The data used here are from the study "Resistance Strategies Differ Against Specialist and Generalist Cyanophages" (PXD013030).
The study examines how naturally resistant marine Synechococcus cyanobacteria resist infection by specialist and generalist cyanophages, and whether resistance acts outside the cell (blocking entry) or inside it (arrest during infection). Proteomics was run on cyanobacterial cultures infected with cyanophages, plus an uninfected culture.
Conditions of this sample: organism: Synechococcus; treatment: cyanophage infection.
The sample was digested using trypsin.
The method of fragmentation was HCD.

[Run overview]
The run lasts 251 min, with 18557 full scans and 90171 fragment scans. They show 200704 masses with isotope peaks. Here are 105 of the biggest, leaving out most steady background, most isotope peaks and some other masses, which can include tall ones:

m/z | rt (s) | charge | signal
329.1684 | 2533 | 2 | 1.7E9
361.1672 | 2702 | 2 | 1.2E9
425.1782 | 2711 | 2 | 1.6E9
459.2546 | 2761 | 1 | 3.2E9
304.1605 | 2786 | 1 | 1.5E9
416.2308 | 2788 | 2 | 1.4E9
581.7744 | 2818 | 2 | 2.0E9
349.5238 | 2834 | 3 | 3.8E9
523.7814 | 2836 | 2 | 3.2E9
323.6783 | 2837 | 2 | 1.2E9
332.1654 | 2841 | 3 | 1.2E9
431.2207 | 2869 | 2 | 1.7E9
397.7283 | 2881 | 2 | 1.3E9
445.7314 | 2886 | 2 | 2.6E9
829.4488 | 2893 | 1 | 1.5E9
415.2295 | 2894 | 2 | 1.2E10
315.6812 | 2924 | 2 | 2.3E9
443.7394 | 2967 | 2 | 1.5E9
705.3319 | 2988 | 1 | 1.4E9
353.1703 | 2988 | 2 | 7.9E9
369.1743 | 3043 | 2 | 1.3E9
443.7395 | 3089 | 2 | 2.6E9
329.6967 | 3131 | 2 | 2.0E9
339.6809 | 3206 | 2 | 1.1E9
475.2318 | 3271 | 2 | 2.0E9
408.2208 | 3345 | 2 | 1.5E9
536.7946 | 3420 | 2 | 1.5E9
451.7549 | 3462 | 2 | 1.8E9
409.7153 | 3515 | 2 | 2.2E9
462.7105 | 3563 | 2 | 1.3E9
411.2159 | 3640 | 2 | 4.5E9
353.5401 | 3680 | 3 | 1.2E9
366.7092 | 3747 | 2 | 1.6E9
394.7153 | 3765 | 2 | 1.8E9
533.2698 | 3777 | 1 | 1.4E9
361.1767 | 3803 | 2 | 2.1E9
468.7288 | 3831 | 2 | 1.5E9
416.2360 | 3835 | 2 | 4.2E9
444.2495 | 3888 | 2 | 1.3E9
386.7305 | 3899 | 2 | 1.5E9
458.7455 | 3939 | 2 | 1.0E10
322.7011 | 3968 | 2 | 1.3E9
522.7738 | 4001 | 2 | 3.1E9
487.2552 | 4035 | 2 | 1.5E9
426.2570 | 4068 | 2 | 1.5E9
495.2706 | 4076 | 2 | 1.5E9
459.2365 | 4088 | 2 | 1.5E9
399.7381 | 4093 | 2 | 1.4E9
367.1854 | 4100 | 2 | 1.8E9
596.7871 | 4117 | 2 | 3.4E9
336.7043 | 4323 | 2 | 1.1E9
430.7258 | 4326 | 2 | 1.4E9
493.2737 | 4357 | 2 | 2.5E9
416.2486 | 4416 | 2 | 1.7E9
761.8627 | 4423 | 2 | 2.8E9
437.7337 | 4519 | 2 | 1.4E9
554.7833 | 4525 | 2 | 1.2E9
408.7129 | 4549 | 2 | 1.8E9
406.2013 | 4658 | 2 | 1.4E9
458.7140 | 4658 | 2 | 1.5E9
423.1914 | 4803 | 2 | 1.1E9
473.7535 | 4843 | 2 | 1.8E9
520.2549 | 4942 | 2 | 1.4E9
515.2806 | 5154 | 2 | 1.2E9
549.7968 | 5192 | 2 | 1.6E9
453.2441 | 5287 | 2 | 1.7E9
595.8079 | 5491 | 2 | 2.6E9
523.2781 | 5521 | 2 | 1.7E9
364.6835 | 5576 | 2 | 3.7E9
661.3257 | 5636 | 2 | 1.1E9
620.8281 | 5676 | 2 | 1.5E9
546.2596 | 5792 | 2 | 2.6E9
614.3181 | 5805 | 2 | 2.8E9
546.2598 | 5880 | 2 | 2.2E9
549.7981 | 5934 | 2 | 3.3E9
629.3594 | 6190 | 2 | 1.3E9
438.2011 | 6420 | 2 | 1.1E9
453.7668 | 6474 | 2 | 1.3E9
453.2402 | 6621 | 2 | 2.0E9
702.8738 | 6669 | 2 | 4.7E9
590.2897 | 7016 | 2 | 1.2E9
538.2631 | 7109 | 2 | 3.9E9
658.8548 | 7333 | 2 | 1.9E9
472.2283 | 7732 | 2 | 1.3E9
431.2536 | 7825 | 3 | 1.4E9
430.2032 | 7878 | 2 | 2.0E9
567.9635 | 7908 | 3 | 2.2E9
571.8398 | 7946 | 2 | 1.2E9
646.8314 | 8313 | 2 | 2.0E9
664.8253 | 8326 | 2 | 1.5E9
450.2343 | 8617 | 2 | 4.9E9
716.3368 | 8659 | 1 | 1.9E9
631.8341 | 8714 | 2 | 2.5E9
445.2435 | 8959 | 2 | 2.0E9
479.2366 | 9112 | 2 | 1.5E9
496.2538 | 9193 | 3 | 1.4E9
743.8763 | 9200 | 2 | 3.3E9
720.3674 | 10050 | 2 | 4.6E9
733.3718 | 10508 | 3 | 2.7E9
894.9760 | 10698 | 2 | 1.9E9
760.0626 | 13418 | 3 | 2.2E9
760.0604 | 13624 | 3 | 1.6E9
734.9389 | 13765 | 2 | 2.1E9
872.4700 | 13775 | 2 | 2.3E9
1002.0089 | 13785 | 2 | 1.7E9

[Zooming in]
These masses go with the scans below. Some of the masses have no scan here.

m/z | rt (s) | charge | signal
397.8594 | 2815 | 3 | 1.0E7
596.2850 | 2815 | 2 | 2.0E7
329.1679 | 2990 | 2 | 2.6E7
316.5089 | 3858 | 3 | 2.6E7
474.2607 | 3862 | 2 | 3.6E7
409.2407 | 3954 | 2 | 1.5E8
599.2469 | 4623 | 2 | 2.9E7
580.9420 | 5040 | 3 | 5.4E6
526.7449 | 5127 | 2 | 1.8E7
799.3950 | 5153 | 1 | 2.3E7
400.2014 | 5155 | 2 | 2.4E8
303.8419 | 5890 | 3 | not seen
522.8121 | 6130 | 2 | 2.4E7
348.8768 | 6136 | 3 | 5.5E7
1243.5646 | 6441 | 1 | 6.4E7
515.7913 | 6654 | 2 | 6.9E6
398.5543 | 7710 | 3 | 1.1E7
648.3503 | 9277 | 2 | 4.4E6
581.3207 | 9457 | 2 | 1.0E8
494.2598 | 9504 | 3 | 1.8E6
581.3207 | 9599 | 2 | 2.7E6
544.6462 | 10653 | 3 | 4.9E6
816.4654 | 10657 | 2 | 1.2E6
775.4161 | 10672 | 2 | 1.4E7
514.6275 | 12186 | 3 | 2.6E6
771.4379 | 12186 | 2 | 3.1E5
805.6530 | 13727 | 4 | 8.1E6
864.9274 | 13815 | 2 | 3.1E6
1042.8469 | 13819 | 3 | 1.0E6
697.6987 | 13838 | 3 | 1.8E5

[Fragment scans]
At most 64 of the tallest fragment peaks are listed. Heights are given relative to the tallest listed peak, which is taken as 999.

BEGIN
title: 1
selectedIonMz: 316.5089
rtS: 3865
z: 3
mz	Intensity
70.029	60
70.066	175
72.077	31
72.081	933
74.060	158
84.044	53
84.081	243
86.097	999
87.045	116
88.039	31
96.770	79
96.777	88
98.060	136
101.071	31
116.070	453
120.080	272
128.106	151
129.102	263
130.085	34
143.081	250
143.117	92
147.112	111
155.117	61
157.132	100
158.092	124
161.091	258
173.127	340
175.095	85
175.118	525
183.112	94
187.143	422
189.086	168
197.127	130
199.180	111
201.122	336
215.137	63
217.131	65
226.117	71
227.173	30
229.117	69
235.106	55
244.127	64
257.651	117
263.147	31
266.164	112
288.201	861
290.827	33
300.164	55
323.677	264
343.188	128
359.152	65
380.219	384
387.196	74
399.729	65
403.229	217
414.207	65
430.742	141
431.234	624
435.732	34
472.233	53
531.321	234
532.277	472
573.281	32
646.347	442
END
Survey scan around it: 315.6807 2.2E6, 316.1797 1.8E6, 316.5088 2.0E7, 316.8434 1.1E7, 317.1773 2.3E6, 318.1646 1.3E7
Top hit: STLDKDLR (confident, 99%)
Assigned peaks:
86.10 → Imm-L/I
288.20 → y2
175.12 → y1
646.35 → y5
380.22 → y6++
323.68 → y5++
161.09 → a2
84.08 → Imm-K-NH3
531.32 → y4
403.23 → y3
189.09 → b2
74.06 → Imm-T
430.74 → y7++
158.09 → y1-NH3
257.65 → y4-NH3++
266.16 → y4++
359.15 → int. DKD
88.04 → Imm-D

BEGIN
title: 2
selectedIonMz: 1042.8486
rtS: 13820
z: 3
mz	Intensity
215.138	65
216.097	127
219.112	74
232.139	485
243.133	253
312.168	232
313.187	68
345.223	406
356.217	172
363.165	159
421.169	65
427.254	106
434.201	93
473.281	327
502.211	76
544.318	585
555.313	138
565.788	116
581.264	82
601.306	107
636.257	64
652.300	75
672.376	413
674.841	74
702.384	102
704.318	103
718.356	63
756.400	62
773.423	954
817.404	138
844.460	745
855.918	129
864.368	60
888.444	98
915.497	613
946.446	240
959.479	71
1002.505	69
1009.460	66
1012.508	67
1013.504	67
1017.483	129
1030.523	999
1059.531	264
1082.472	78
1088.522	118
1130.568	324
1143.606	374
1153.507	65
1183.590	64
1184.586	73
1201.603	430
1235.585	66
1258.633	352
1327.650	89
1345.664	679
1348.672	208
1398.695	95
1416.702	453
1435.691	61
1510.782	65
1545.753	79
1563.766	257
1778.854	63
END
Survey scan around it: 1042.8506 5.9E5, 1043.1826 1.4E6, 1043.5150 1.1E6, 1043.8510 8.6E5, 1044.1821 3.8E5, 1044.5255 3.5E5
Top hit: LELAQFDELAAFSQFASDLDAATQAQLGR (confident, 99%)
Assigned peaks:
1030.52 → y10
773.42 → y7
844.46 → y8
1345.66 → y13
915.50 → y9
544.32 → y5
232.14 → y2
1416.70 → y14
1201.60 → b11
672.38 → y6
345.22 → y3
1143.61 → y11
1258.63 → y12
473.28 → y4
1130.57 → b10
1059.53 → b9
1563.77 → b14
243.13 → b2
946.45 → b8
1348.67 → b12
356.22 → b3
363.17 → int. FSQ
555.31 → b5
817.40 → b7
216.10 → int. SQ
427.25 → b4
702.38 → b6
1398.70 → y14-H2O
434.20 → int. AFSQ
1327.65 → y13-H2O
1545.75 → b14-H2O
219.11 → int. AF
1184.59 → b11-NH3
313.19 → int. LAQ
1013.50 → y10-NH3
1012.51 → y10-H2O
421.17 → int. FASD
215.14 → a2
1183.59 → b11-H2O
1778.85 → y17
756.40 → y7-NH3
1435.69 → b13

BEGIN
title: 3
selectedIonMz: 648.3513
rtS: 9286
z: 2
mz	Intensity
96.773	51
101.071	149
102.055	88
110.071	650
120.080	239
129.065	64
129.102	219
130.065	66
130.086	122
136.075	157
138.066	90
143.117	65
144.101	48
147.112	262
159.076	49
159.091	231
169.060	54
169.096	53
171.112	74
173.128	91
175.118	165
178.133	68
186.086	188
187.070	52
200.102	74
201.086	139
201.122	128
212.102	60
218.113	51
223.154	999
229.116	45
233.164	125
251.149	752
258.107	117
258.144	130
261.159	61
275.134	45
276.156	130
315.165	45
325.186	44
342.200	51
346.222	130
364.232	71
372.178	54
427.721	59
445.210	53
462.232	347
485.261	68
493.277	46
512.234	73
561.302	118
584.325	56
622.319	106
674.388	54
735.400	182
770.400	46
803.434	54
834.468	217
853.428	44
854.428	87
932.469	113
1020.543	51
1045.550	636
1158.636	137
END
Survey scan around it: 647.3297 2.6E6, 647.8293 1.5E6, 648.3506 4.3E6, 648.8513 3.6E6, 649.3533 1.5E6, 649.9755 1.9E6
Top hit: HILEEIVWEK (confident, 99%)
Assigned peaks:
223.15 → a2
251.15 → b2
110.07 → Imm-H
1045.55 → y8
462.23 → y3
147.11 → y1
159.09 → Imm-W
129.10 → y1-H2O
834.47 → b7
735.40 → b6
1158.64 → y9
258.14 → y2-H2O
276.16 → y2
346.22 → b3-H2O
130.09 → y1-NH3
561.30 → y4
932.47 → y7
622.32 → b5
102.06 → Imm-E
364.23 → b3
485.26 → int. ILEE
803.43 → y6
372.18 → int. LEE
674.39 → y5
445.21 → y3-NH3
342.20 → int. EIV
1020.54 → b8
493.28 → b4

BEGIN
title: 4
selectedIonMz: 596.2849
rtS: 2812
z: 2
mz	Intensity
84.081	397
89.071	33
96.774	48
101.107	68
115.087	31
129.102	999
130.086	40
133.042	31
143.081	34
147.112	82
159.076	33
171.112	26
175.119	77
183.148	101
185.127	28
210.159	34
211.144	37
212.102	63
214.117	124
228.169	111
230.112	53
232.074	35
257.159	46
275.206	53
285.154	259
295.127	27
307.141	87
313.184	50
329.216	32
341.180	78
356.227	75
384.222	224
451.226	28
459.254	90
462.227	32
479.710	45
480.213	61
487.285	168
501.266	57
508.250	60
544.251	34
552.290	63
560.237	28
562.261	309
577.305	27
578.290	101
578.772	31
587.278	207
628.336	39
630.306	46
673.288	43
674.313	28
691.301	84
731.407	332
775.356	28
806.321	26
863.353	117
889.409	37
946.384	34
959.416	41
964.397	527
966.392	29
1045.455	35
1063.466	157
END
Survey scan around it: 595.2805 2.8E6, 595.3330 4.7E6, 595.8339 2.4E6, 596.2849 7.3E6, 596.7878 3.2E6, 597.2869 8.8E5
Top hit: KVTGDEPGTC(cam)K (confident, 99%)
Assigned peaks:
129.10 → y1-H2O
964.40 → y9
84.08 → Imm-K-NH3
562.26 → y5
587.28 → precursor-H2O++
1063.47 → y10
863.35 → y8
228.17 → b2
307.14 → y2
691.30 → y6
147.11 → y1
101.11 → a1
501.27 → b5
630.31 → b6
673.29 → y6-H2O
130.09 → y1-NH3
211.14 → b2-NH3
1045.46 → b10
544.25 → y5-H2O
946.38 → y9-H2O
210.16 → b2-H2O
329.22 → b3
133.04 → Imm-C(cam)

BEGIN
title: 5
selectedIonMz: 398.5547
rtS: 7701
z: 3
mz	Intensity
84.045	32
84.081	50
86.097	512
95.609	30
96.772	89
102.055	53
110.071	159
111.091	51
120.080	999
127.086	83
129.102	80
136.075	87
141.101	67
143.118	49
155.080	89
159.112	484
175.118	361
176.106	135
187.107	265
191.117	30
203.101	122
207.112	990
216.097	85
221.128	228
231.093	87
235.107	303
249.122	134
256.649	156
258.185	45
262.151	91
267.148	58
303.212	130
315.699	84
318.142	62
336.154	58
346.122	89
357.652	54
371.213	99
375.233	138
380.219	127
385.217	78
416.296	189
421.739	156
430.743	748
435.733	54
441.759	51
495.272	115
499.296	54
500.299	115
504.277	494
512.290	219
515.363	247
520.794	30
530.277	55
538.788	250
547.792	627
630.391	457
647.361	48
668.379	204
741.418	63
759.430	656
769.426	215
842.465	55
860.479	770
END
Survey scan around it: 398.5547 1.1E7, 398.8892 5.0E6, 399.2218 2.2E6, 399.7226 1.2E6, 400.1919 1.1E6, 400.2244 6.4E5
Top hit: VSFTEDVLKR (confident, 99%)
Assigned peaks:
120.08 → Imm-F
207.11 → int. SF-CO
860.48 → y7
430.74 → y7++
759.43 → y6
547.79 → y9++
86.10 → Imm-L/I
504.28 → y8++
159.11 → a2
630.39 → y5
175.12 → y1
235.11 → int. SF
187.11 → b2
538.79 → y9-H2O++
515.36 → y4
221.13 → int. FT-CO
416.30 → y3
421.74 → y7-H2O++
249.12 → int. FT
303.21 → y2
380.22 → y6++
495.27 → y8-H2O++
371.21 → y6-H2O++
346.12 → int. TED
315.70 → y5++
741.42 → y6-H2O
318.14 → int. SFT-H2O
336.15 → int. SFT
842.47 → y7-H2O
102.06 → Imm-E
84.08 → Imm-K-NH3
258.19 → y4++
84.05 → Imm-E-H2O

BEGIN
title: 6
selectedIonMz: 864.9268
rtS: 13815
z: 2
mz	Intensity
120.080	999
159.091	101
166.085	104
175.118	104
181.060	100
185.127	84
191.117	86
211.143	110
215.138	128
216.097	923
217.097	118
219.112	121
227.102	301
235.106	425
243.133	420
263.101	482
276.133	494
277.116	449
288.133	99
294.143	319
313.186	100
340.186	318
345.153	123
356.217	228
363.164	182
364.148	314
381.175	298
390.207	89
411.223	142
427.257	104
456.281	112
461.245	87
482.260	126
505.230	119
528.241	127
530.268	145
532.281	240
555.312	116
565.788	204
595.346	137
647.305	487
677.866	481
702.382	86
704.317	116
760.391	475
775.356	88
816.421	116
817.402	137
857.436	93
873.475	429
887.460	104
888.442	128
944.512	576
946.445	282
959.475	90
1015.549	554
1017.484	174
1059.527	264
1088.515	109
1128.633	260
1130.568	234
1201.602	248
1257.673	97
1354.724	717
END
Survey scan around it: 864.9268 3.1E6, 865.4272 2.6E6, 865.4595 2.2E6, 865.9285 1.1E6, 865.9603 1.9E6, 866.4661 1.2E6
Compared with scan 2, the neutral mass is about 1397.68 Da lighter. The peaks in common include scan 2's b4, b5, b6, b7, b8, b9, b10 and b11. Moved by the same mass: that scan's y17 to 381.18 (y3 here).
Top hit: LELAQFDELAAFSQF (confident, 99%)
Assigned peaks:
120.08 → Imm-F
276.13 → y2-H2O
277.12 → y2-NH3
243.13 → b2
294.14 → y2
364.15 → y3-NH3
381.18 → y3
946.45 → b8
1059.53 → b9
1201.60 → b11
1130.57 → b10
356.22 → b3
363.16 → y3-H2O
817.40 → b7
215.14 → a2
528.24 → y4
505.23 → int. FDEL
555.31 → b5
427.26 → b4
166.09 → y1
313.19 → int. LAQ
702.38 → b6

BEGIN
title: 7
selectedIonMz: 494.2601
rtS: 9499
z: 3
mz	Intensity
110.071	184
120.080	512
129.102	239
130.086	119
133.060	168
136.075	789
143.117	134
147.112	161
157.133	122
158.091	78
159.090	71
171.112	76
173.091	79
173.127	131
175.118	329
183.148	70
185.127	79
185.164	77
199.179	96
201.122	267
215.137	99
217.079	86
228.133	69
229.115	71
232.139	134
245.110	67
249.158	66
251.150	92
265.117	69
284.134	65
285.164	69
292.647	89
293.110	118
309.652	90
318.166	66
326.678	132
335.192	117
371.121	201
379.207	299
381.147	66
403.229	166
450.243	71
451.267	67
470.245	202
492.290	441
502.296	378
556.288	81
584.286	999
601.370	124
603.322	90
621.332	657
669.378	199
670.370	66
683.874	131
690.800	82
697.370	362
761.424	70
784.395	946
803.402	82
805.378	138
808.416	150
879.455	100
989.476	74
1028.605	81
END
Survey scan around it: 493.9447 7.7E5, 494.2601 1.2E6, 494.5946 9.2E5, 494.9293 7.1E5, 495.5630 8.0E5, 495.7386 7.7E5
Top hit: RQGQNIYELFGR (confident, 99%)
Assigned peaks:
584.29 → b5
784.40 → y6
136.08 → Imm-Y
621.33 → y5
120.08 → Imm-F
492.29 → y4
697.37 → b6
175.12 → y1
379.21 → y3
470.25 → b4
669.38 → a6
232.14 → y2
293.11 → int. YE
603.32 → y5-H2O
292.65 → b5++
556.29 → a5
158.09 → y1-NH3
989.48 → b8
265.12 → int. YE-CO
285.16 → b2
228.13 → int. NI
284.13 → b5-NH3++

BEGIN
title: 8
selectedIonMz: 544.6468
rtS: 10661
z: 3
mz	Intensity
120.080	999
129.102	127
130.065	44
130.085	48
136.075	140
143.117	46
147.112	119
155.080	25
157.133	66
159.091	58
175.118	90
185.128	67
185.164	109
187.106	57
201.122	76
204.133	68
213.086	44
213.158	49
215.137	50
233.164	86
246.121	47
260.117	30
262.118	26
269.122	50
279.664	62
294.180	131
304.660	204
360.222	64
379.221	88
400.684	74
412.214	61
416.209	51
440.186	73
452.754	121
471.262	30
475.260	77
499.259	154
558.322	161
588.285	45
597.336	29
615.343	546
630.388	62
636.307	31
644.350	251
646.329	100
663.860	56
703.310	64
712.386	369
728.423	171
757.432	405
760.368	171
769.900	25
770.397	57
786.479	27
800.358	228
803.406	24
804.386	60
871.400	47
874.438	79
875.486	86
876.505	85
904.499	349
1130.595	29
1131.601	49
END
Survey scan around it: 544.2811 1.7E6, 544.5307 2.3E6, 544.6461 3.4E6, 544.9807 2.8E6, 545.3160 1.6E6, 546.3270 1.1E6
Top hit: RPVGSFLFLGPTGVGK (confident, 99%)
Assigned peaks:
120.08 → Imm-F
615.34 → y7
757.43 → b7
904.50 → b8
644.35 → b6
728.42 → y8
558.32 → y6
129.10 → y1-H2O
452.75 → b8++
147.11 → y1
379.22 → b7++
875.49 → y9
876.51 → a8
204.13 → y2
360.22 → y4
279.66 → y6++
412.21 → int. PTGVG
187.11 → y2-NH3
130.09 → y1-NH3
597.34 → y7-H2O
155.08 → int. GP

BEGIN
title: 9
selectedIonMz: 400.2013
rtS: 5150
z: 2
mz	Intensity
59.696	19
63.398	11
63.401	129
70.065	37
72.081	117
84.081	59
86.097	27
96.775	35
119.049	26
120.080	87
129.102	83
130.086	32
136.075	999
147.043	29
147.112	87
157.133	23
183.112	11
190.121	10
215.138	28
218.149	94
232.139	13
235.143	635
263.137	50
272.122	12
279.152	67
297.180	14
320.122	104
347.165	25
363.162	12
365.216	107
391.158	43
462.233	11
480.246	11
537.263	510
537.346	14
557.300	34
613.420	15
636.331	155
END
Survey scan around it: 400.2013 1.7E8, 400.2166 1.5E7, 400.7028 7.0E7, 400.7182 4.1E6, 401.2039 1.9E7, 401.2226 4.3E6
Top hit: YVGDFAK (confident, 98%)
Assigned peaks:
136.08 → Imm-Y
235.14 → a2
537.26 → y5
636.33 → y6
72.08 → Imm-V
365.22 → y3
320.12 → int. GDF
218.15 → y2
120.08 → Imm-F
147.11 → y1
129.10 → y1-H2O
84.08 → Imm-K-NH3
263.14 → b2
391.16 → int. GDFA
130.09 → y1-NH3
272.12 → int. VGD
462.23 → y4-H2O
480.25 → y4

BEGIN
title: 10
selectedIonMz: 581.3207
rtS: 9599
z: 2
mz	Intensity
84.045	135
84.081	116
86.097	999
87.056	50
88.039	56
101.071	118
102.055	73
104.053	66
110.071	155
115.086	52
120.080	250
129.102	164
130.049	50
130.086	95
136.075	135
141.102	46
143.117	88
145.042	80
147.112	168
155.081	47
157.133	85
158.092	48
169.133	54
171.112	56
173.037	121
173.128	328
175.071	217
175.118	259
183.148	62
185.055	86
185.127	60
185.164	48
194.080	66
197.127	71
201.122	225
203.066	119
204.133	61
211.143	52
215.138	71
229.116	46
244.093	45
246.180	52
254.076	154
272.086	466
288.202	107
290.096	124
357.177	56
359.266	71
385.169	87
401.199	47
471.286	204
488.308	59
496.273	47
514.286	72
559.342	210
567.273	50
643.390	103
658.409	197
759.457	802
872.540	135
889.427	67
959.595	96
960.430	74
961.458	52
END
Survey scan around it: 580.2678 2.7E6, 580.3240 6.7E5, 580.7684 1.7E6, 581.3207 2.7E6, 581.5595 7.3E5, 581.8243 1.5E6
Top hit: none found

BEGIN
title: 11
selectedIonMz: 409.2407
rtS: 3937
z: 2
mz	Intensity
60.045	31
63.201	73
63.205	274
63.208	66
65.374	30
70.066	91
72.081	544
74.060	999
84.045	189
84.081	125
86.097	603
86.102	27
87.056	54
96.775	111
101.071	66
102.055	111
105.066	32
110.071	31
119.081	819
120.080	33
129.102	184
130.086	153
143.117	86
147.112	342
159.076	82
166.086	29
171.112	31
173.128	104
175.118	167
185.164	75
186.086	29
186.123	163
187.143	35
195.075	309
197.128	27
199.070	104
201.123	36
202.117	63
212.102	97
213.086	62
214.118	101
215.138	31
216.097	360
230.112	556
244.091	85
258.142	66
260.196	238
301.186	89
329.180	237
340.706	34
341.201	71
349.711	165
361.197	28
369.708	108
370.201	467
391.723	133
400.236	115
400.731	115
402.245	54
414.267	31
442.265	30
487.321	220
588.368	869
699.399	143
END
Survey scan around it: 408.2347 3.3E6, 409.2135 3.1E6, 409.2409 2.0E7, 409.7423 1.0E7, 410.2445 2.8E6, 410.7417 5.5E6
Top hit: TQTGGLLK (likely, 65%); alternatively TQTGGILK (unlikely, 30%)
Assigned peaks, assuming the first:
74.06 → a1
588.37 → y6
86.10 → Imm-L/I
230.11 → b2
216.10 → int. TGG
147.11 → y1
260.20 → y2
329.18 → int. TGGL
487.32 → y5
84.05 → Imm-Q-NH3
129.10 → y1-H2O
349.71 → y7-H2O++
130.09 → y1-NH3
699.40 → y7-NH3
84.08 → Imm-K-NH3
400.24 → precursor-H2O++
400.73 → precursor-NH3++
212.10 → b2-H2O
143.12 → int. GL-CO
159.08 → int. TG
101.07 → Imm-Q
202.12 → a2
213.09 → b2-NH3
171.11 → int. GL

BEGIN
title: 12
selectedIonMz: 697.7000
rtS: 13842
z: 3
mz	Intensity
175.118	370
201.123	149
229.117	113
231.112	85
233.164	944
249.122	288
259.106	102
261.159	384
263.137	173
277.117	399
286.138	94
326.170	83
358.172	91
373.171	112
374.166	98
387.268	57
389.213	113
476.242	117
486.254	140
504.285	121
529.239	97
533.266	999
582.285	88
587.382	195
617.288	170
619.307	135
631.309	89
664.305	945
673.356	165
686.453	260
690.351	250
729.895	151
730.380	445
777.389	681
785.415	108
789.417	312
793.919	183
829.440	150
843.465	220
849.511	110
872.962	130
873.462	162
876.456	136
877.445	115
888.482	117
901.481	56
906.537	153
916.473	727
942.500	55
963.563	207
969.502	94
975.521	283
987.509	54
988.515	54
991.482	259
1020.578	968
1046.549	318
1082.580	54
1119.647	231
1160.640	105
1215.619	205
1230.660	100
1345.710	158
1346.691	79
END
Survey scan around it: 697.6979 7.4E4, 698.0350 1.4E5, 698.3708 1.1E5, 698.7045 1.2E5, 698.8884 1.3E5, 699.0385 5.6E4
Top hit: VADIM(ox)AILGSIDVIMGSVDR (confident, 99%)
Assigned peaks:
533.27 → y5
664.31 → y6
777.39 → y7
730.38 → b7
175.12 → y1
991.48 → y9
843.47 → b8
1215.62 → b12
617.29 → b6
876.46 → y8
476.24 → y4
389.21 → y3
373.17 → int. GSID
969.50 → b10-H2O
286.14 → b3
1082.58 → b11-H2O
988.52 → b10 13C
987.51 → b10

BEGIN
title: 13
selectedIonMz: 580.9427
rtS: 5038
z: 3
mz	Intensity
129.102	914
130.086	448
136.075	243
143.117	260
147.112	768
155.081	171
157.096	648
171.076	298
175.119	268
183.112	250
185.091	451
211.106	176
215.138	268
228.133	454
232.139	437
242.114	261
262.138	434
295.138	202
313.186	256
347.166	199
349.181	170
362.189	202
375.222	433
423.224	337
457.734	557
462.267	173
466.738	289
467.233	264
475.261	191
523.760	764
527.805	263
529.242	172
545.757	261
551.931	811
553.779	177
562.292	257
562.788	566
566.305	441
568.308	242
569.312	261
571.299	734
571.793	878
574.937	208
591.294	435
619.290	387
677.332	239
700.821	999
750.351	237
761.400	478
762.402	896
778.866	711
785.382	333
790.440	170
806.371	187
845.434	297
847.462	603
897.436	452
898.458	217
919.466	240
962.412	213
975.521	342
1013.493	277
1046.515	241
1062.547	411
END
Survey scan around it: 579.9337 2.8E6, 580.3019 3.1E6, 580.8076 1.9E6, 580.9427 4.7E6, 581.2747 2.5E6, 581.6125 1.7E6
Top hit: SPGVYFKDEQDKN(deam)GR (confident, 99%)
Assigned peaks:
700.82 → y11++
551.93 → y14+++
778.87 → y13++
157.10 → a2
761.40 → b7-H2O
185.09 → b2
232.14 → y2
619.29 → y10++
175.12 → y1
242.11 → b3
545.76 → y9++
136.08 → Imm-Y
750.35 → y12++
962.41 → y8
574.94 → precursor-H2O+++
347.17 → y3
475.26 → y4

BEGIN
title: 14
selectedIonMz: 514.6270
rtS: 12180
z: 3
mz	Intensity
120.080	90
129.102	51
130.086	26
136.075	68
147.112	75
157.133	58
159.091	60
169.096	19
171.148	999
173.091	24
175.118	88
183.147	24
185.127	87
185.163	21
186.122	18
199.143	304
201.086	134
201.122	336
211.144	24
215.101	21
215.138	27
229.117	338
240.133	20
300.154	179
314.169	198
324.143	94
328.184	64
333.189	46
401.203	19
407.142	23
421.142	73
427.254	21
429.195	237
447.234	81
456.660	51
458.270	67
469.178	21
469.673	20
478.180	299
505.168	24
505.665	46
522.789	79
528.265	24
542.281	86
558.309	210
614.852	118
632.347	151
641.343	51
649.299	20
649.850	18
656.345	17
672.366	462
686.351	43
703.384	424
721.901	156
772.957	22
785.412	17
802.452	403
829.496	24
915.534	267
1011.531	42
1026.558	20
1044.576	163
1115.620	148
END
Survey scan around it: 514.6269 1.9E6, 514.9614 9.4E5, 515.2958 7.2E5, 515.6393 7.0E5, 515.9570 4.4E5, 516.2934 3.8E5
Top hit: VVDLAEIVAK(cam)NWK (probable, 90%)
Assigned peaks:
171.15 → a2
672.37 → y11++
703.38 → y5
802.45 → y6
229.12 → int. DL
201.12 → int. DL-CO
199.14 → b2
915.53 → y7
429.20 → int. DLAE
558.31 → y9++
314.17 → b3
300.15 → int. DLA
1044.58 → y8
721.90 → y12++
632.35 → y4
1115.62 → y9
201.09 → int. AE
614.85 → y10++
185.13 → int. LA
447.23 → y3
522.79 → y8++
147.11 → y1
458.27 → y7++
328.18 → int. VDL
159.09 → Imm-W
157.13 → int. LA-CO
129.10 → y1-H2O
333.19 → y2
686.35 → y5-NH3
130.09 → y1-NH3
173.09 → int. AE-CO
427.25 → b4
215.10 → int. VD
1026.56 → y8-H2O

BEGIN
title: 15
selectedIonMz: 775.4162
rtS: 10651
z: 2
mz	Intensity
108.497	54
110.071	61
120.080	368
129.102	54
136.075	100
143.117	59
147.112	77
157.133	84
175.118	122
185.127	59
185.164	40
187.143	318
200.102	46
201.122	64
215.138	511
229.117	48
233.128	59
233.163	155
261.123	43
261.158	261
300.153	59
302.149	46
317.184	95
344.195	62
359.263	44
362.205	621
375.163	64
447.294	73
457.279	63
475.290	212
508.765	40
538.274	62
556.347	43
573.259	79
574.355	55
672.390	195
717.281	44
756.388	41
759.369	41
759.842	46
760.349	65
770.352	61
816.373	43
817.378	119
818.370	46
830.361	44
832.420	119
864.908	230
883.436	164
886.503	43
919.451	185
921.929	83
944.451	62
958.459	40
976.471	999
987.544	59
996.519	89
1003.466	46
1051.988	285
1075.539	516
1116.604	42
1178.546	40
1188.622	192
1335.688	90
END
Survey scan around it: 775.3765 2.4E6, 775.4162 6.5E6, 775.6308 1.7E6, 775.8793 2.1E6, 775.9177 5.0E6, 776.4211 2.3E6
Top hit: TLFLVGSC(cam)PSEVIK (confident, 99%)
Assigned peaks:
976.47 → y9
362.21 → b3
1075.54 → y10
215.14 → b2
120.08 → Imm-F
187.14 → a2
261.16 → int. LF
475.29 → b4
672.39 → y6
1188.62 → y11
919.45 → y8
233.16 → int. LF-CO
832.42 → y7
1335.69 → y12
147.11 → y1
447.29 → a4
201.12 → int. EV-CO
457.28 → b4-H2O
538.27 → y10++
344.20 → b3-H2O
574.36 → b5
129.10 → y1-H2O
229.12 → int. EV
359.26 → y3
556.35 → b5-H2O
958.46 → y9-H2O

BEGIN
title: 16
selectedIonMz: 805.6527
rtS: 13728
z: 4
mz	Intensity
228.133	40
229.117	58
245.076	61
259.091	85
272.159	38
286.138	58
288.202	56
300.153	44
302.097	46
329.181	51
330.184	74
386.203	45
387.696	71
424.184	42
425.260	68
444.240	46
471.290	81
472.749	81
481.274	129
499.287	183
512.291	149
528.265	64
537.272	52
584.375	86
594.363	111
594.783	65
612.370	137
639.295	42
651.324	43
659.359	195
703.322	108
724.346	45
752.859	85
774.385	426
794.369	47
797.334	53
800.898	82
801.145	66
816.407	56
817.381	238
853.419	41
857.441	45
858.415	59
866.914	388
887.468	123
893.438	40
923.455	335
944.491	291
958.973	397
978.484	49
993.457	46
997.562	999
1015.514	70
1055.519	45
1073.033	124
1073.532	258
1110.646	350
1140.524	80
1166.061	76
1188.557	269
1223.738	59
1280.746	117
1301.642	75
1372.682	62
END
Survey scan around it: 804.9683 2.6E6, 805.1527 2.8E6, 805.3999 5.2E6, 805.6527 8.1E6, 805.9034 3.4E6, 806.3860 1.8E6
Top hit: DAVDATHSPVFHQVEVLAIDEGLDFSHLR as its M+2 isotope (possible, 50%); alternatively DAVDATHSPVFHQVEVLALDEGLDFSHLR as its M+2 isotope (possible, 50%)
Assigned peaks, assuming the first:
774.39 → y6
958.97 → b18++
866.91 → b16++
923.46 → b17++
944.49 → y8
1188.56 → y10
1073.53 → y9
817.38 → b15++
659.36 → y5
512.29 → y4
1073.03 → b20++
887.47 → y7
703.32 → b13++
752.86 → b14++
800.90 → precursor-NH3++++
472.75 → y8++
1140.52 → b11
1166.06 → b22++
1301.64 → y11
330.18 → y5++
387.70 → y6++
1015.51 → b19++
425.26 → y3
801.15 → precursor-NH3++++ 13C
594.78 → y10++
528.27 → y9-H2O++
1372.68 → y12
245.08 → int. DE
229.12 → int. VE
286.14 → b3
288.20 → y2
797.33 → b8
537.27 → y9++
993.46 → b10
302.10 → int. DEG
444.24 → y7++
857.44 → y15++
1055.52 → y9-H2O
300.15 → int. AID
651.32 → y11++
639.30 → b12++
228.13 → int. QV

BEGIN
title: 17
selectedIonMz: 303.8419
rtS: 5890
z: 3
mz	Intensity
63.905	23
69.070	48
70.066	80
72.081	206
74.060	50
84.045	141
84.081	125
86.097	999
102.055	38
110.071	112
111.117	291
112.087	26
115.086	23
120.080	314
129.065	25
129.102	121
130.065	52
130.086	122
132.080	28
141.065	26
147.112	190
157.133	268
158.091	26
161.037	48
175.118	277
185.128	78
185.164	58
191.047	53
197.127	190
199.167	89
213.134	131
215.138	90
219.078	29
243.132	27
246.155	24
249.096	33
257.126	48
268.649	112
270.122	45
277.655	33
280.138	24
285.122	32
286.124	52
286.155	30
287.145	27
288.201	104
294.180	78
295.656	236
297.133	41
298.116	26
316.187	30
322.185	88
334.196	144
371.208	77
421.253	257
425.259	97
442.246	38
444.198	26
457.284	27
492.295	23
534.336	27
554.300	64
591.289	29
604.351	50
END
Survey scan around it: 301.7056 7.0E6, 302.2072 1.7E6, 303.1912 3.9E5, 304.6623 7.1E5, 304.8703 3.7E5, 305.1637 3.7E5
Top hit: ELLELHR (likely, 80%); alternatively ELLEHLR (unlikely, 5%)
Assigned peaks, assuming the first:
86.10 → Imm-L/I
175.12 → y1
334.20 → y5++
84.05 → Imm-E-H2O
213.13 → y3++
110.07 → Imm-H
268.65 → y4-H2O++
425.26 → y3
215.14 → a2
554.30 → y4
102.06 → a1
277.66 → y4++
243.13 → b2
158.09 → y1-NH3
112.09 → Imm-R-NH3

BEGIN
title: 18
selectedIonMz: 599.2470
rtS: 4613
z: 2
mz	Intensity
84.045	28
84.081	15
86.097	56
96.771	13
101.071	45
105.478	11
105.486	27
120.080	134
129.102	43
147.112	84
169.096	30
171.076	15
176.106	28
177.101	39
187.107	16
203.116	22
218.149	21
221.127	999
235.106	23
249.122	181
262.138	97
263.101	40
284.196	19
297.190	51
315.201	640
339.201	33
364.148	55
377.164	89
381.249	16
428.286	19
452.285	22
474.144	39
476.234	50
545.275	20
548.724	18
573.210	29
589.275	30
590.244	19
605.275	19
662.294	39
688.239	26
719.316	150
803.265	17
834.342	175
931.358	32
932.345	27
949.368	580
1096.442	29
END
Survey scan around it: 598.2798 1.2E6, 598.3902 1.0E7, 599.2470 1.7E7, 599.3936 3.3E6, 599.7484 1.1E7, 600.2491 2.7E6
Top hit: TFDDGGEVDDK (confident, 99%)
Assigned peaks:
221.13 → a2
949.37 → y9
249.12 → b2
834.34 → y8
719.32 → y7
120.08 → Imm-F
262.14 → y2
377.16 → y3
147.11 → y1
364.15 → b3
476.23 → y4
129.10 → y1-H2O
263.10 → int. FD
662.29 → y6
931.36 → y9-H2O
1096.44 → y10
84.05 → Imm-E-H2O
932.35 → y9-NH3
235.11 → int. FD-CO
605.28 → y5
590.24 → precursor-H2O++
548.72 → y10++
84.08 → Imm-K-NH3

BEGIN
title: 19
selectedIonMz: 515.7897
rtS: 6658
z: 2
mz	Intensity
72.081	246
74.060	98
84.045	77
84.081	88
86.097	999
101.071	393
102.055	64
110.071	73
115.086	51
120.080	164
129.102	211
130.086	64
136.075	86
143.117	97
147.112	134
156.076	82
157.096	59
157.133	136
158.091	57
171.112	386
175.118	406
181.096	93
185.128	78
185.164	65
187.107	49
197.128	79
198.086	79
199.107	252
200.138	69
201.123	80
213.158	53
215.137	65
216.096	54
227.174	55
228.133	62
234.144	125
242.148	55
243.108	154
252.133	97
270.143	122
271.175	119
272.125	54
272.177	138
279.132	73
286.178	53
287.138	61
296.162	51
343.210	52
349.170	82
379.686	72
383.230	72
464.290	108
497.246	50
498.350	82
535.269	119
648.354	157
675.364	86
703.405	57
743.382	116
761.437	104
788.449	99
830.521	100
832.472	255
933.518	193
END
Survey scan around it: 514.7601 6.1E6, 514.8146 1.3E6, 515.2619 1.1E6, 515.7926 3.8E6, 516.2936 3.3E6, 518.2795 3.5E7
Top hit: PTALLSVSDK (confident, 99%)
Assigned peaks:
86.10 → Imm-L/I
171.11 → a2
832.47 → y8
199.11 → b2
72.08 → Imm-V
129.10 → y1-H2O
933.52 → y9
648.35 → y6
157.13 → int. AL-CO
147.11 → y1
270.14 → b3
535.27 → y5
761.44 → y7
74.06 → Imm-T
252.13 → b3-H2O
181.10 → b2-H2O
84.08 → Imm-K-NH3
349.17 → y3
201.12 → int. LS
185.13 → int. AL
383.23 → b4
130.09 → y1-NH3
242.15 → a3
227.17 → int. LL
187.11 → int. SV

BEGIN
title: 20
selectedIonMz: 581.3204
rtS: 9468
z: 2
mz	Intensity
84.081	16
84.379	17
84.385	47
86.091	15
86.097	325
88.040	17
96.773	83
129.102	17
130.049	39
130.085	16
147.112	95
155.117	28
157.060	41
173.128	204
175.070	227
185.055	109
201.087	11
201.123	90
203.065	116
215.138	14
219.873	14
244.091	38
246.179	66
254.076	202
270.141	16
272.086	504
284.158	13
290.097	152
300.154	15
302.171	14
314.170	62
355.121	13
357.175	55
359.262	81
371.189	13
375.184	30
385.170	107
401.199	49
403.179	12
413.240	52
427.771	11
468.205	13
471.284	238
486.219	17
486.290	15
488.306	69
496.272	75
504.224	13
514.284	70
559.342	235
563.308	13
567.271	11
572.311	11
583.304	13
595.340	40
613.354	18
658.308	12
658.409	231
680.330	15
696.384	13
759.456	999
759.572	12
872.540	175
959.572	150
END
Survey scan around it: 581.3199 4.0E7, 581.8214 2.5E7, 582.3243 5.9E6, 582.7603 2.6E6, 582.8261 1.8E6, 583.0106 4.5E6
Top hit: unidentified

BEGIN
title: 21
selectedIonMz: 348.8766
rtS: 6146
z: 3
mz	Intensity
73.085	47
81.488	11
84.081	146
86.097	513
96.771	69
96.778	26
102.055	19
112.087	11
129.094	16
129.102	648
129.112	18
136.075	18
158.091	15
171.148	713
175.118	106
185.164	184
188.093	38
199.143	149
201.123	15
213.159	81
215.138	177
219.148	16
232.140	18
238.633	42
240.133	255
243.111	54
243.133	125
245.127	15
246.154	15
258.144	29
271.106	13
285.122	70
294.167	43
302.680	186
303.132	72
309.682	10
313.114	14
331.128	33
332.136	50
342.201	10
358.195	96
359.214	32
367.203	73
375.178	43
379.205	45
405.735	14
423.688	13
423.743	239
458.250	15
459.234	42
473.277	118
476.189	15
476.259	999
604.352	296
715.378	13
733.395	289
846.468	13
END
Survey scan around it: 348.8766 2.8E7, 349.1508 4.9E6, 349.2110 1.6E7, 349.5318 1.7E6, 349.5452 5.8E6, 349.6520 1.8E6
Top hit: VVIEKPFGR (confident, 99%)
Assigned peaks:
476.26 → y4
171.15 → a2
86.10 → Imm-L/I
604.35 → y5
733.40 → y6
240.13 → int. EK-H2O
423.74 → y7++
302.68 → y5++
185.16 → int. VI-CO
215.14 → int. IE-CO
199.14 → b2
84.08 → Imm-K-NH3
243.13 → int. IE
473.28 → y8++
175.12 → y1
358.20 → y6-H2O++
213.16 → int. VI
367.20 → y6++
379.21 → y3
294.17 → y5-NH3++
459.23 → y4-NH3
238.63 → y4++
258.14 → int. EK
102.06 → Imm-E
232.14 → y2
129.11 → Imm-R
158.09 → y1-NH3
245.13 → int. PF
458.25 → y4-H2O
715.38 → y6-H2O
112.09 → Imm-R-NH3
342.20 → int. VIE

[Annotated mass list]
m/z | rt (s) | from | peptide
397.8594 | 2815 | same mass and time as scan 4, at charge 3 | KVTGDEPGTC(cam)K
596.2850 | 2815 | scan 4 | KVTGDEPGTC(cam)K
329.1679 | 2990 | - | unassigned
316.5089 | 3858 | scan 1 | STLDKDLR
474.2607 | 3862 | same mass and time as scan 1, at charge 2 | STLDKDLR
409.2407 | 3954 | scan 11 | TQTGGLLK (I or L uncertain)
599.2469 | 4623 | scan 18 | TFDDGGEVDDK
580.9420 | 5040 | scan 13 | SPGVYFKDEQDKN(deam)GR
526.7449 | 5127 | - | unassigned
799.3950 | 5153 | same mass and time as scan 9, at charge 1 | YVGDFAK
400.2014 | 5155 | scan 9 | YVGDFAK
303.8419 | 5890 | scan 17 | ELLELHR (uncertain)
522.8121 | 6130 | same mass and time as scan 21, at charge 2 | VVIEKPFGR
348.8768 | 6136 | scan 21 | VVIEKPFGR
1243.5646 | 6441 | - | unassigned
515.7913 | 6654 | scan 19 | PTALLSVSDK
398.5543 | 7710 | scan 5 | VSFTEDVLKR
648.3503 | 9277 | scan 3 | HILEEIVWEK
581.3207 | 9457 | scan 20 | unassigned
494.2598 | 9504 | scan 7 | RQGQNIYELFGR
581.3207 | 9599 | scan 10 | unassigned
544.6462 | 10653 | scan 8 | RPVGSFLFLGPTGVGK
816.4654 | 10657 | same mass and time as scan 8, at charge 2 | RPVGSFLFLGPTGVGK
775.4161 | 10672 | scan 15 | TLFLVGSC(cam)PSEVIK
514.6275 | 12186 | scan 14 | VVDLAEIVAK(cam)NWK
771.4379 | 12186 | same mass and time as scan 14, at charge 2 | VVDLAEIVAK(cam)NWK
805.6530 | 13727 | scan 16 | DAVDATHSPVFHQVEVLAIDEGLDFSHLR as its M+2 isotope (I or L uncertain)
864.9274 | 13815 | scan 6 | LELAQFDELAAFSQF
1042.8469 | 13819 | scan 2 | LELAQFDELAAFSQFASDLDAATQAQLGR
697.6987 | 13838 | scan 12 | VADIM(ox)AILGSIDVIMGSVDR